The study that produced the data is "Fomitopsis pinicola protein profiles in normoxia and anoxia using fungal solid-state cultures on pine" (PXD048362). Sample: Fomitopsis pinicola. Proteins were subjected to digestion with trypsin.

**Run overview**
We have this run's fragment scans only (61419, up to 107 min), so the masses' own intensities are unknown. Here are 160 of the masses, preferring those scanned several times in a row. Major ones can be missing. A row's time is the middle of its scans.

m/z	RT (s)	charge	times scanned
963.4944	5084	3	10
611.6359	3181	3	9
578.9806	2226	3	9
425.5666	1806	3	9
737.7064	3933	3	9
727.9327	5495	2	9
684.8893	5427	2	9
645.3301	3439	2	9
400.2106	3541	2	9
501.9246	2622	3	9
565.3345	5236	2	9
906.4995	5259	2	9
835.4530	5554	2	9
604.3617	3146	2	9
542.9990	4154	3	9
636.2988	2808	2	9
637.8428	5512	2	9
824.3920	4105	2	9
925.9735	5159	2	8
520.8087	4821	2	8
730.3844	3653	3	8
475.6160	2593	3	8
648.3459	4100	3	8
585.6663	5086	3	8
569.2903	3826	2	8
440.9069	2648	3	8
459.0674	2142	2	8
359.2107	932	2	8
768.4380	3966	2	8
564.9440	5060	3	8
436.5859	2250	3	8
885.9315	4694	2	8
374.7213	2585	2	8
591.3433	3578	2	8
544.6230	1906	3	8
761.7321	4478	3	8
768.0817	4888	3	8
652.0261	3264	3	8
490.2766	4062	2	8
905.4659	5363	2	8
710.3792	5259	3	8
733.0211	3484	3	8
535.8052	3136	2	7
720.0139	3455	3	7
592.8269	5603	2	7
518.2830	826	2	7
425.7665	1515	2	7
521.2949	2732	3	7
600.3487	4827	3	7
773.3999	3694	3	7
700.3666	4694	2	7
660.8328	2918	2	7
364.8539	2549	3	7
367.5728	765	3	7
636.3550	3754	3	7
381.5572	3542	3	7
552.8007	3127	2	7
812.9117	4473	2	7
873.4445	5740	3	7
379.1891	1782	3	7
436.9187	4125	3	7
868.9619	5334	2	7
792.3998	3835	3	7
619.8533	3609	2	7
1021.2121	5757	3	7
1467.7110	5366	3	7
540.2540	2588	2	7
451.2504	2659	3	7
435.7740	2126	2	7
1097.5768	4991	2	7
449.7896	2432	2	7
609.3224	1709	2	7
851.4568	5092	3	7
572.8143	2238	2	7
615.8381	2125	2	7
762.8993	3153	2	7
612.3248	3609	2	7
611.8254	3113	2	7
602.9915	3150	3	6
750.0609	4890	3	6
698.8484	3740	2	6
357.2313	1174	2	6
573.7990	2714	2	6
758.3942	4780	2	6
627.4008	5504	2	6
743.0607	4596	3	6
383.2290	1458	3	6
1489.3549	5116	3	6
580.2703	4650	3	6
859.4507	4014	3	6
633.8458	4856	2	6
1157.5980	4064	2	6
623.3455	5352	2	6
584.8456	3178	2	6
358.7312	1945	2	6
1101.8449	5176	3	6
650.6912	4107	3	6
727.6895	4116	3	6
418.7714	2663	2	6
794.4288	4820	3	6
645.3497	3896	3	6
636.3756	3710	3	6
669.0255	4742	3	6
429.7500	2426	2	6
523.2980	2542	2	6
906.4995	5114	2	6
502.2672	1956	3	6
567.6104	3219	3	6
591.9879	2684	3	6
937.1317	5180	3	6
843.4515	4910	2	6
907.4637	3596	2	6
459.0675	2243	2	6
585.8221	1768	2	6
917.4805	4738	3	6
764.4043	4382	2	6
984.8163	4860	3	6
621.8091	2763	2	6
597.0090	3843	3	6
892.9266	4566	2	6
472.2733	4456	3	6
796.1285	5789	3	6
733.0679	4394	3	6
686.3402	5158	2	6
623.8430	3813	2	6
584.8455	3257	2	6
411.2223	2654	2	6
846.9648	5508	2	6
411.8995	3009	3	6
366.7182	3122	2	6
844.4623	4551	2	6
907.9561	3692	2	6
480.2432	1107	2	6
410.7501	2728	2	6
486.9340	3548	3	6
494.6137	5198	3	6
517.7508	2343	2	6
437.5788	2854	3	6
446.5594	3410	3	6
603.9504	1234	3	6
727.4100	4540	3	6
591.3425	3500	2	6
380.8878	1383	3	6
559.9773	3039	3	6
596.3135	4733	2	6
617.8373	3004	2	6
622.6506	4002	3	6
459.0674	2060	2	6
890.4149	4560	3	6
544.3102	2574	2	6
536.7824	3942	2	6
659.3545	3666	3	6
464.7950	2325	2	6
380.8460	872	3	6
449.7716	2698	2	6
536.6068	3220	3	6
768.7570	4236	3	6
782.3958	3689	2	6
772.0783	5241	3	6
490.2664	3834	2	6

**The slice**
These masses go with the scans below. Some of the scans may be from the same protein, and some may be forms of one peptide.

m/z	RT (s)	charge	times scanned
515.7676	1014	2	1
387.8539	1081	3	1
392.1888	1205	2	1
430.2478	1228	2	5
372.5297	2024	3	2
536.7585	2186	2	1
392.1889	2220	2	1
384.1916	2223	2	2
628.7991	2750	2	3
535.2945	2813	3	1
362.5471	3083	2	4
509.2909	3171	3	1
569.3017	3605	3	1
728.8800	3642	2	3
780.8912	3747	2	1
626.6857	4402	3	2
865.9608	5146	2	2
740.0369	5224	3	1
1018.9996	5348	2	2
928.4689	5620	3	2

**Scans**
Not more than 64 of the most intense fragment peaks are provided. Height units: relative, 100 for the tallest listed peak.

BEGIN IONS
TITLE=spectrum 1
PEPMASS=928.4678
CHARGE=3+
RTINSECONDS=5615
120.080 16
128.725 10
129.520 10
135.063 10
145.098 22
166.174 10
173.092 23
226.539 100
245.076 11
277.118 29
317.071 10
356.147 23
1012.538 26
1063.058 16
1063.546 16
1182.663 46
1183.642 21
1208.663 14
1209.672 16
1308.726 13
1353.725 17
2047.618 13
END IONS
Candidate: TAEDLETPEELTFVLDSKTEQFIK
Posterior probability: 0.60
Competing matches: none of these, probability 0.40
Source protein: Carnitine O-acetyltransferase, mitochondrial (FOMPIDRAFT_1025351, S8DZF3, Fomitopsis schrenkii), if the peptide is right
Peak identities:
| m/z | ion |
|---|---|
| 120.080 | F immonium |
| 145.098 | a2 |
| 173.092 | b2 |
| 356.147 | internal-PEE |
| 1012.538 | y17^2 |
| 1063.058 | y18^2 |
| 1208.663 | y10 |
| 1209.672 | y10 iso1 |

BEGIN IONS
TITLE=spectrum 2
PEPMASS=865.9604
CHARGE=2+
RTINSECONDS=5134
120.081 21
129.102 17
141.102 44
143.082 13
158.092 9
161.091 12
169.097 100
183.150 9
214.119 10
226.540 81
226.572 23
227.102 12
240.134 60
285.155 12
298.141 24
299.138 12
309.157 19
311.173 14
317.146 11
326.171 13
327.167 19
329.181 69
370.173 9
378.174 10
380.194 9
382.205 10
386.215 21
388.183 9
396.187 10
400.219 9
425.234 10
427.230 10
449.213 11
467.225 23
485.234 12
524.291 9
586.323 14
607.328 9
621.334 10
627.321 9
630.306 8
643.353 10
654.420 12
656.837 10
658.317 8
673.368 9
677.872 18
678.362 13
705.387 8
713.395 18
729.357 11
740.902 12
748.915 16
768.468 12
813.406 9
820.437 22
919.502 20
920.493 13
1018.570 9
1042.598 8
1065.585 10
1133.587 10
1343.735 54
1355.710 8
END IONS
Candidate: TTNAPIDVVFSSLPGGR
Posterior probability: 0.99
Source protein: Uncharacterized protein (FOMPIDRAFT_90068, S8FHI6, Fomitopsis schrenkii)
Peak identities:
| m/z | ion |
|---|---|
| 120.081 | F immonium |
| 158.092 | y1-NH3 |
| 299.138 | b3-H2O |
| 317.146 | b3 |
| 326.171 | internal-PID |
| 370.173 | b4-H2O |
| 386.215 | y4 |
| 388.183 | b4 |
| 467.225 | b5-H2O |
| 485.234 | b5 |
| 673.368 | y7 |
| 820.437 | y8 |
| 919.502 | y9 |
| 1018.570 | y10 |
| 1133.587 | y11 |
| 1343.735 | y13 |

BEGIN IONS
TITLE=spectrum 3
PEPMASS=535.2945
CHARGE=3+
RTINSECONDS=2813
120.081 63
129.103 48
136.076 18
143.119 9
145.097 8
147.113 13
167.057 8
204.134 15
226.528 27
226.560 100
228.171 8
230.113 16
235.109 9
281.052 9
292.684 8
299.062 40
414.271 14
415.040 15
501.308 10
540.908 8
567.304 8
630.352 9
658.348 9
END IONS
Candidate: TQAAVKEFVESPLGK
Posterior probability: 0.99
Source protein: Carnitine O-acetyltransferase, mitochondrial (FOMPIDRAFT_1025351, S8DZF3, Fomitopsis schrenkii)
Peak identities:
| m/z | ion |
|---|---|
| 120.081 | F immonium |
| 129.103 | y1-H2O |
| 147.113 | y1 |
| 204.134 | y2 |
| 230.113 | b2 |
| 414.271 | y4 |
| 501.308 | y5 |
| 567.304 | y10^2 |
| 630.352 | y6 |

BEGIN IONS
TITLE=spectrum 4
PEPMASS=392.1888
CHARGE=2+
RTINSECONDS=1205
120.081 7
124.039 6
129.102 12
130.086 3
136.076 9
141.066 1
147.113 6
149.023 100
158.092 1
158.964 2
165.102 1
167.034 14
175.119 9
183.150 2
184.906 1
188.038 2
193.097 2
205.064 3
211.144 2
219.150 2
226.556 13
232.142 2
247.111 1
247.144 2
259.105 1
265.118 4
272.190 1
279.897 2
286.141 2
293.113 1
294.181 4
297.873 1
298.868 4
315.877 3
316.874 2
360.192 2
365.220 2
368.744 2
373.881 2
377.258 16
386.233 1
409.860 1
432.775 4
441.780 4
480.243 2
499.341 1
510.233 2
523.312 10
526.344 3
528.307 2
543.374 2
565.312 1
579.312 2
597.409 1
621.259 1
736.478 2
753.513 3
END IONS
Candidate: GM[Oxidation]VDAFK
Posterior probability: 0.90
Source protein: Mitochondrial carrier (FOMPIDRAFT_1036649, S8FH32, Fomitopsis schrenkii)
Peak identities:
| m/z | ion |
|---|---|
| 120.081 | F immonium |
| 129.102 | y1-H2O |
| 130.086 | y1-NH3 |
| 141.066 | b2-CH4SO |
| 147.113 | y1 |
| 205.064 | b2 |
| 294.181 | y2 |
| 360.192 | precursor-CH4SO^2 |
| 365.220 | y3 |
| 480.243 | y4 |
| 579.312 | y5 |

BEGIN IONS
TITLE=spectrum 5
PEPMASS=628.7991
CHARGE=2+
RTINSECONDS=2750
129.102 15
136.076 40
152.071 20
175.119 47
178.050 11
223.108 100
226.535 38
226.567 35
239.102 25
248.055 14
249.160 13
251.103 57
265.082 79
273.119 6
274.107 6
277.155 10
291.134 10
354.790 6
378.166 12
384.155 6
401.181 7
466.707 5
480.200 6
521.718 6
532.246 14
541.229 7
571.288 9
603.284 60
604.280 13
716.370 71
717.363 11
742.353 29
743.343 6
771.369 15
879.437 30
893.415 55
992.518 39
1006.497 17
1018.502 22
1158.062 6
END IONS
Candidate: unassigned

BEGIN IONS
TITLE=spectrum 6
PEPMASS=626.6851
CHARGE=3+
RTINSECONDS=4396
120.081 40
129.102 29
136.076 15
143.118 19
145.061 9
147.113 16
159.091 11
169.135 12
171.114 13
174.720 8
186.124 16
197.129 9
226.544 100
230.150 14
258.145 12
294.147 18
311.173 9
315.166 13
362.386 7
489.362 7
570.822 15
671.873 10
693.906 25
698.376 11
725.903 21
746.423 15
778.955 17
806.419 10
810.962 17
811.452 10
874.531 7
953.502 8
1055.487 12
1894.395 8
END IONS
Candidate: SGIGITGLGTFKPELIM[Oxidation]K
Posterior probability: 0.90
Source protein: V-type proton ATPase proteolipid subunit (FOMPIDRAFT_1034415, S8EJA2, Fomitopsis schrenkii)
Peak identities:
| m/z | ion |
|---|---|
| 120.081 | F immonium |
| 129.102 | y1-H2O |
| 145.061 | b2 |
| 147.113 | y1 |
| 230.150 | a3 |
| 258.145 | b3 |
| 294.147 | y2 |
| 315.166 | b4 |
| 693.906 | y13-CH4SO^2 |
| 725.903 | y13^2 |
| 746.423 | y6 |
| 778.955 | y15-CH4SO^2 |
| 810.962 | y15^2 |

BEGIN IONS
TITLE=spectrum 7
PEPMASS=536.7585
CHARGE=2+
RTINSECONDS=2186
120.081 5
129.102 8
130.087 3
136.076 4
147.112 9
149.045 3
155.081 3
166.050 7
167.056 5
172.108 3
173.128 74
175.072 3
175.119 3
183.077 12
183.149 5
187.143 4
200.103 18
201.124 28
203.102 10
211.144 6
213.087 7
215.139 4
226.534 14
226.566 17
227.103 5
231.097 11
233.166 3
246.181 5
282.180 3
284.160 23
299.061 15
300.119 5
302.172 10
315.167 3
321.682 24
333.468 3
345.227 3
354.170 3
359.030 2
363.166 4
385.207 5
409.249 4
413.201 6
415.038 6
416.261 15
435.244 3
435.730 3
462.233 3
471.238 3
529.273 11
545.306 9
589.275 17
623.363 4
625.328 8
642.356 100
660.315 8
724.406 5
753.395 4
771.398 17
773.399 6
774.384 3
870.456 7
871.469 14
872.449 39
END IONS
Candidate: SDPLAPMGER
Posterior probability: 0.90
Source protein: Uncharacterized protein (FOMPIDRAFT_90068, S8FHI6, Fomitopsis schrenkii)
Peak identities:
| m/z | ion |
|---|---|
| 175.072 | a2 |
| 175.119 | y1 |
| 300.119 | b3 |
| 385.207 | a4 |
| 413.201 | b4 |
| 435.730 | y8^2 |
| 589.275 | y5 |
| 660.315 | y6 |
| 773.399 | y7 |
| 870.456 | y8 |

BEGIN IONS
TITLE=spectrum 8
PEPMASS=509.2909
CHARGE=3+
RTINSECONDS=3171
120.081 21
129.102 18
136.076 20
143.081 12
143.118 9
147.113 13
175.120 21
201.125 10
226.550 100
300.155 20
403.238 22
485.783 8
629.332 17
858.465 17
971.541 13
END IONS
Candidate: AALDALITKPEVER
Posterior probability: 0.90
Source protein: Chorismate mutase (DAEQUDRAFT_721173, A0A165TNV6, Daedalea quercina)
Peak identities:
| m/z | ion |
|---|---|
| 143.081 | b2 |
| 175.120 | y1 |
| 300.155 | internal-ALD |
| 629.332 | y5 |
| 858.465 | y7 |
| 971.541 | y8 |

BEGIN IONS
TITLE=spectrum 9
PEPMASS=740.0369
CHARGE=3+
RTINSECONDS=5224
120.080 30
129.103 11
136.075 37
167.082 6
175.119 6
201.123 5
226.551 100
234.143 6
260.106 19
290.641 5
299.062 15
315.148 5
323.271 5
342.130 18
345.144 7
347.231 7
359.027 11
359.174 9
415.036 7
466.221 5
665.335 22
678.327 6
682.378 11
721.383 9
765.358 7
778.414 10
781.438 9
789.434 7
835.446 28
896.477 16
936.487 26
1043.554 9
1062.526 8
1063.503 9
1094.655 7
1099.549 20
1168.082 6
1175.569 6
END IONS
Candidate: MQVFATSPSAVYTGIGNAFTR
Posterior probability: 0.99
Source protein: Mitochondrial carrier (FOMPIDRAFT_1036649, S8FH32, Fomitopsis schrenkii)
Peak identities:
| m/z | ion |
|---|---|
| 120.080 | F immonium |
| 136.075 | Y immonium |
| 175.119 | y1 |
| 260.106 | b2 |
| 359.174 | b3 |
| 665.335 | y6 |
| 678.327 | b6 |
| 765.358 | b7 |
| 778.414 | y7 |
| 835.446 | y8 |
| 936.487 | y9 |
| 1099.549 | y10 |

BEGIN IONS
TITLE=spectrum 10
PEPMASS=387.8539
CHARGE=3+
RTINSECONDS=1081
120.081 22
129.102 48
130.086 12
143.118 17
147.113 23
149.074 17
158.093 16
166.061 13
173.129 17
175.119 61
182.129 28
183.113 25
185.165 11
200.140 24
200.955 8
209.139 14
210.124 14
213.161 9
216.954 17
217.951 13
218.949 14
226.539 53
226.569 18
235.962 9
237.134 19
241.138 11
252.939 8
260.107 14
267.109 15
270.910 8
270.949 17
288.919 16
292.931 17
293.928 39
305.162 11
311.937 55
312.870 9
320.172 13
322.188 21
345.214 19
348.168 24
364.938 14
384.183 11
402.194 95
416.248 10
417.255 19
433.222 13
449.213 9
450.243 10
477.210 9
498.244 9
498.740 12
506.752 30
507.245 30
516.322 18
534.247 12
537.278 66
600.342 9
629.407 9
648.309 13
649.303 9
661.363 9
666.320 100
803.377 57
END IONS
Candidate: MQVHESQFR
Posterior probability: 0.99
Source protein: Mitochondrial carrier (FOMPIDRAFT_1036649, S8FH32, Fomitopsis schrenkii)
Peak identities:
| m/z | ion |
|---|---|
| 120.081 | F immonium |
| 158.093 | y1-NH3 |
| 175.119 | y1 |
| 209.139 | internal-VH-CO |
| 237.134 | internal-VH |
| 260.107 | b2 |
| 267.109 | internal-HE |
| 305.162 | y2-NH3 |
| 322.188 | y2 |
| 402.194 | y6^2 |
| 433.222 | y3-NH3 |
| 450.243 | y3 |
| 506.752 | y8-H2O^2 |
| 507.245 | y8-NH3^2 |
| 537.278 | y4 |
| 648.309 | y5-H2O |
| 666.320 | y5 |
| 803.377 | y6 |

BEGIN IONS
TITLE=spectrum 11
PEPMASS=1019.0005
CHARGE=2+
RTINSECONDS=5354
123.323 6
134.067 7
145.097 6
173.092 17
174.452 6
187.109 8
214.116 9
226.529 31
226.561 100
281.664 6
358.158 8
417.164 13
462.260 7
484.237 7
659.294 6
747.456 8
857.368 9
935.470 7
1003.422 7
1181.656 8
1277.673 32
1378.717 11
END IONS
Candidate: TAEDLETPEELTFVLDSK
Posterior probability: 0.90
Source protein: Carnitine O-acetyltransferase, mitochondrial (FOMPIDRAFT_1025351, S8DZF3, Fomitopsis schrenkii)
Peak identities:
| m/z | ion |
|---|---|
| 145.097 | a2 |
| 173.092 | b2 |
| 417.164 | b4 |
| 462.260 | y4 |
| 659.294 | b6 |
| 1277.673 | y11 |
| 1378.717 | y12 |

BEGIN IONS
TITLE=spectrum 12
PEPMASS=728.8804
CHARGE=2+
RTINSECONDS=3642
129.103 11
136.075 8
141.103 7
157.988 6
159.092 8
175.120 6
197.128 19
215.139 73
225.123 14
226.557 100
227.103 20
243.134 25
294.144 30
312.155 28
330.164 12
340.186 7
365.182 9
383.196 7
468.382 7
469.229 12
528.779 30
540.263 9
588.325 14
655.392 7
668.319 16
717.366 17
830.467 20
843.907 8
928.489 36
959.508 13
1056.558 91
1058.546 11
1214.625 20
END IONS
Candidate: ELSAPELEAQIEK
Posterior probability: 0.99
Source protein: Carnitine O-acetyltransferase, mitochondrial (FOMPIDRAFT_1025351, S8DZF3, Fomitopsis schrenkii)
Peak identities:
| m/z | ion |
|---|---|
| 129.103 | y1-H2O |
| 215.139 | a2 |
| 225.123 | b2-H2O |
| 227.103 | internal-PE |
| 243.134 | b2 |
| 312.155 | b3-H2O |
| 330.164 | b3 |
| 340.186 | internal-PEL |
| 383.196 | b4-H2O |
| 469.229 | internal-PELE |
| 528.779 | y9^2 |
| 540.263 | internal-PELEA |
| 588.325 | y5 |
| 717.366 | y6 |
| 830.467 | y7 |
| 959.508 | y8 |
| 1056.558 | y9 |
| 1214.625 | y11 |

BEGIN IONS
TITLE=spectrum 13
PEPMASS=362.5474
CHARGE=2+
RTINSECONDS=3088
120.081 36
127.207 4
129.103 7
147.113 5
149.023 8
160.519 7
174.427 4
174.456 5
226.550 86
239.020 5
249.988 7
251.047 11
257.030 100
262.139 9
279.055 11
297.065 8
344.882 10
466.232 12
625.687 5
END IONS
Candidate: not identified

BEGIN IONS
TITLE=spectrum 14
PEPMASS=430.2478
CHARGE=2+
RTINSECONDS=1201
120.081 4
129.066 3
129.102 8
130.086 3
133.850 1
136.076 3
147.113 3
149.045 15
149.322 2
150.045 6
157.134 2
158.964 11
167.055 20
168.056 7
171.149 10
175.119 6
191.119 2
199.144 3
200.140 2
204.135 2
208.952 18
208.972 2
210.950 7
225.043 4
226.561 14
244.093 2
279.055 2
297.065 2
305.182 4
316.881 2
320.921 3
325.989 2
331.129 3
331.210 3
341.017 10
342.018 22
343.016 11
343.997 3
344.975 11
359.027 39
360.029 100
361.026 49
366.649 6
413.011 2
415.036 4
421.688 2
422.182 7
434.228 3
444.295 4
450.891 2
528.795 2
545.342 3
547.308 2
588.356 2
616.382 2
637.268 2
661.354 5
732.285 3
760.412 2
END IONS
Candidate: VVNLETGK
Posterior probability: 0.90
Source protein: Uncharacterized protein (FOMPIDRAFT_1044419, S8G707, Fomitopsis schrenkii)
Peak identities:
| m/z | ion |
|---|---|
| 129.102 | y1-H2O |
| 130.086 | y1-NH3 |
| 147.113 | y1 |
| 171.149 | a2 |
| 199.144 | b2 |
| 204.135 | y2 |
| 305.182 | y3 |
| 434.228 | y4 |
| 547.308 | y5 |
| 661.354 | y6 |
| 760.412 | y7 |

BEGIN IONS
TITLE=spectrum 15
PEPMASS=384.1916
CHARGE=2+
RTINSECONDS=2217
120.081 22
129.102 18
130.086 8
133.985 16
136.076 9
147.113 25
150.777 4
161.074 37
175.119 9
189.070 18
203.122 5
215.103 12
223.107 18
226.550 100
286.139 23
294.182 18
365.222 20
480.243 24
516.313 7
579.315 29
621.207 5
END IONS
Relative to scan 4, this peptide measures about 15.99 Da lighter. Shared peaks include that scan's y1, y2, y3, y4 and y5. Shifted by that mass: scan 4's b2 to 189.070.
Candidate: GMVDAFK
Posterior probability: 0.99
Source protein: Mitochondrial carrier (FOMPIDRAFT_1036649, S8FH32, Fomitopsis schrenkii)
Peak identities:
| m/z | ion |
|---|---|
| 120.081 | F immonium |
| 129.102 | y1-H2O |
| 130.086 | y1-NH3 |
| 147.113 | y1 |
| 161.074 | a2 |
| 189.070 | b2 |
| 215.103 | internal-VD |
| 286.139 | internal-VDA |
| 294.182 | y2 |
| 365.222 | y3 |
| 480.243 | y4 |
| 579.315 | y5 |

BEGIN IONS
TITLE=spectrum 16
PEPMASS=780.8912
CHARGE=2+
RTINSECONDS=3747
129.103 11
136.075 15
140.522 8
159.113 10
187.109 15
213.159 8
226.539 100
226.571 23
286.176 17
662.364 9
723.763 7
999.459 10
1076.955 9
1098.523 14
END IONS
Candidate: SVVLYTGDTM[Oxidation]GFVR
Posterior probability: 0.60
Competing matches: none of these, probability 0.40
Source protein: Uncharacterized protein (FOMPIDRAFT_1044419, S8G707, Fomitopsis schrenkii), if the peptide is right
Peak identities:
| m/z | ion |
|---|---|
| 136.075 | Y immonium |
| 159.113 | a2 |
| 187.109 | b2 |
| 286.176 | b3 |
| 662.364 | y6-CH4SO |
| 999.459 | y9 |
| 1098.523 | y10-CH4SO |

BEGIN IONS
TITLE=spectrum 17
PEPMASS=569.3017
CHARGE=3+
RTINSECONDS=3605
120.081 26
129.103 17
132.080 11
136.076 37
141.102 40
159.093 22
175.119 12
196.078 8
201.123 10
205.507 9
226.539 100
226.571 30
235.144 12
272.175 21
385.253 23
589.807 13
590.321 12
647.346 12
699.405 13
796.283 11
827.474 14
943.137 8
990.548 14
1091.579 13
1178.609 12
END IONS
Candidate: LWDLSTYQEGKPLR
Posterior probability: 0.99
Source protein: Uncharacterized protein (FOMPIDRAFT_1044419, S8G707, Fomitopsis schrenkii)
Peak identities:
| m/z | ion |
|---|---|
| 136.076 | Y immonium |
| 159.093 | W immonium |
| 175.119 | y1 |
| 272.175 | a2 |
| 385.253 | y3 |
| 589.807 | y10^2 |
| 699.405 | y6 |
| 827.474 | y7 |
| 990.548 | y8 |
| 1091.579 | y9 |
| 1178.609 | y10 |

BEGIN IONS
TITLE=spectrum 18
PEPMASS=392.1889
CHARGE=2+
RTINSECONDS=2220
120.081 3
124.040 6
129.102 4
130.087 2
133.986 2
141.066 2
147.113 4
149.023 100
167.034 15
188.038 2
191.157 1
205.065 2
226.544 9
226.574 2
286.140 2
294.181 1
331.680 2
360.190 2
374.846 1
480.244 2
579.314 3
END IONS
Same precursor as scan 4, but 17 min later. Shared peaks include that scan's b2, y1, y2, y4 and y5.
Candidate: GM[Oxidation]VDAFK
Posterior probability: 0.90
Source protein: Mitochondrial carrier (FOMPIDRAFT_1036649, S8FH32, Fomitopsis schrenkii)
Peak identities:
| m/z | ion |
|---|---|
| 120.081 | F immonium |
| 129.102 | y1-H2O |
| 130.087 | y1-NH3 |
| 141.066 | b2-CH4SO |
| 147.113 | y1 |
| 205.065 | b2 |
| 294.181 | y2 |
| 360.190 | precursor-CH4SO^2 |
| 480.244 | y4 |
| 579.314 | y5 |

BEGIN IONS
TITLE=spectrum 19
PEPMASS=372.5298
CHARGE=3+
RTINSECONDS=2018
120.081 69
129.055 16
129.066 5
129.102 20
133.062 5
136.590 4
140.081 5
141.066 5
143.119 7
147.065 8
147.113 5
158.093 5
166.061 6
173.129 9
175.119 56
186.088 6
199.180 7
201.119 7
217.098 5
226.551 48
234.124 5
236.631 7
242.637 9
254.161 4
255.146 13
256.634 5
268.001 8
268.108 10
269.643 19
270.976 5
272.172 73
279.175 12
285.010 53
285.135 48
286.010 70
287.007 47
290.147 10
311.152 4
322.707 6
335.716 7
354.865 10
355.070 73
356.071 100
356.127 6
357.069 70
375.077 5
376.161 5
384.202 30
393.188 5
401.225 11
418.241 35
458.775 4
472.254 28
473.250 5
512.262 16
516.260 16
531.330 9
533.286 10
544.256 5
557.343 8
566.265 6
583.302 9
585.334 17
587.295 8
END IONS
Candidate: FHVQANFPR
Posterior probability: 0.99
Source protein: Uncharacterized protein (FOMPIDRAFT_90068, S8FHI6, Fomitopsis schrenkii)
Peak identities:
| m/z | ion |
|---|---|
| 120.081 | F immonium |
| 136.590 | y2^2 |
| 158.093 | y1-NH3 |
| 175.119 | y1 |
| 254.161 | y2-H2O |
| 255.146 | y2-NH3 |
| 256.634 | b4^2 |
| 272.172 | y2 |
| 285.135 | b2 |
| 384.202 | b3 |
| 512.262 | b4 |
| 516.260 | y4-NH3 |
| 533.286 | y4 |
| 583.302 | b5 |
| 587.295 | y5-NH3 |

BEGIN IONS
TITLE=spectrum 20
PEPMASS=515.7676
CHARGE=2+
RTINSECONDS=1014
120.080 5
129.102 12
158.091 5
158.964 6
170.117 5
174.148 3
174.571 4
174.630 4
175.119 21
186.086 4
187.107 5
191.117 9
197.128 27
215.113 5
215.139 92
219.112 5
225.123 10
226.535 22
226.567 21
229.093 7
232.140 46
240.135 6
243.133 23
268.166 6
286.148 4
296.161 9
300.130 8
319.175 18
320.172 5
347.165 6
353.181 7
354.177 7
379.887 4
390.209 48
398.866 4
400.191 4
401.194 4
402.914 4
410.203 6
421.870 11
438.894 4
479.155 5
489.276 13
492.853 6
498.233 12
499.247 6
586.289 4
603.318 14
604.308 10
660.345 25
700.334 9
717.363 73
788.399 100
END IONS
Candidate: ELAGGNVAGSR
Posterior probability: 0.99
Source protein: Mitochondrial carrier (FOMPIDRAFT_1036649, S8FH32, Fomitopsis schrenkii)
Peak identities:
| m/z | ion |
|---|---|
| 158.091 | y1-NH3 |
| 175.119 | y1 |
| 186.086 | internal-AGG |
| 215.139 | a2 |
| 225.123 | b2-H2O |
| 229.093 | internal-GGN |
| 243.133 | b2 |
| 296.161 | b3-H2O |
| 300.130 | internal-AGGN |
| 319.175 | y3 |
| 353.181 | b4-H2O |
| 390.209 | y4 |
| 410.203 | b5-H2O |
| 489.276 | y5 |
| 586.289 | y6-NH3 |
| 603.318 | y6 |
| 660.345 | y7 |
| 700.334 | y8-NH3 |
| 717.363 | y8 |
| 788.399 | y9 |

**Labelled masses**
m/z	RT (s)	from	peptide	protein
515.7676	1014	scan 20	ELAGGNVAGSR	Mitochondrial carrier (S8FH32)
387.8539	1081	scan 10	MQVHESQFR	Mitochondrial carrier (S8FH32)
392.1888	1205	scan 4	GM[Oxidation]VDAFK	Mitochondrial carrier (S8FH32)
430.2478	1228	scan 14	VVNLETGK	Uncharacterized protein (S8G707)
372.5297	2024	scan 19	FHVQANFPR	Uncharacterized protein (S8FHI6)
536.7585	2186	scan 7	SDPLAPMGER	Uncharacterized protein (S8FHI6)
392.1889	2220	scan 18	GM[Oxidation]VDAFK	Mitochondrial carrier (S8FH32)
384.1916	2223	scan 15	GMVDAFK	Mitochondrial carrier (S8FH32)
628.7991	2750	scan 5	no label	-
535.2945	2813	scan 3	TQAAVKEFVESPLGK	Carnitine O-acetyltransferase, mitochondrial (S8DZF3)
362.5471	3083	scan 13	no label	-
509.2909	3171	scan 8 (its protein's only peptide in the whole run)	AALDALITKPEVER	Chorismate mutase (A0A165TNV6) (rests on one peptide)
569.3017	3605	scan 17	LWDLSTYQEGKPLR	Uncharacterized protein (S8G707)
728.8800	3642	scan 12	ELSAPELEAQIEK	Carnitine O-acetyltransferase, mitochondrial (S8DZF3)
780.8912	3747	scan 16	SVVLYTGDTM[Oxidation]GFVR (uncertain)	Uncharacterized protein (S8G707), if the peptide is right
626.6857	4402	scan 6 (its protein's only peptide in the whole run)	SGIGITGLGTFKPELIM[Oxidation]K	V-type proton ATPase proteolipid subunit (S8EJA2) (rests on one peptide)
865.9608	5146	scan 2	TTNAPIDVVFSSLPGGR	Uncharacterized protein (S8FHI6)
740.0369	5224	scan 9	MQVFATSPSAVYTGIGNAFTR	Mitochondrial carrier (S8FH32)
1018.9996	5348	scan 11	TAEDLETPEELTFVLDSK	Carnitine O-acetyltransferase, mitochondrial (S8DZF3)
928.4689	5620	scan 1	TAEDLETPEELTFVLDSKTEQFIK (uncertain)	Carnitine O-acetyltransferase, mitochondrial (S8DZF3), if the peptide is right

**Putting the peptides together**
- Scans 2, 7 and 19: 3 peptides of Uncharacterized protein (FOMPIDRAFT_90068, S8FHI6, Fomitopsis schrenkii). These scans cover residues 207-225 and 400-416 of its 507 residues.
- Scans 3, 11 and 12: 3 peptides of Carnitine O-acetyltransferase, mitochondrial (FOMPIDRAFT_1025351, S8DZF3, Fomitopsis schrenkii). These scans cover residues 68-82, 222-234 and 363-380 of its 623 residues. Scan 1 may belong here too.
- Scans 4, 9, 10, 15, 18 and 20: 4 peptides of Mitochondrial carrier (FOMPIDRAFT_1036649, S8FH32, Fomitopsis schrenkii). These scans cover residues 46-66, 103-113, 144-152 and 251-257 of its 300 residues.
- Scans 14 and 17: 2 peptides of Uncharacterized protein (FOMPIDRAFT_1044419, S8G707, Fomitopsis schrenkii). These scans cover residues 64-71 and 154-167 of its 409 residues. Scan 16 may belong here too.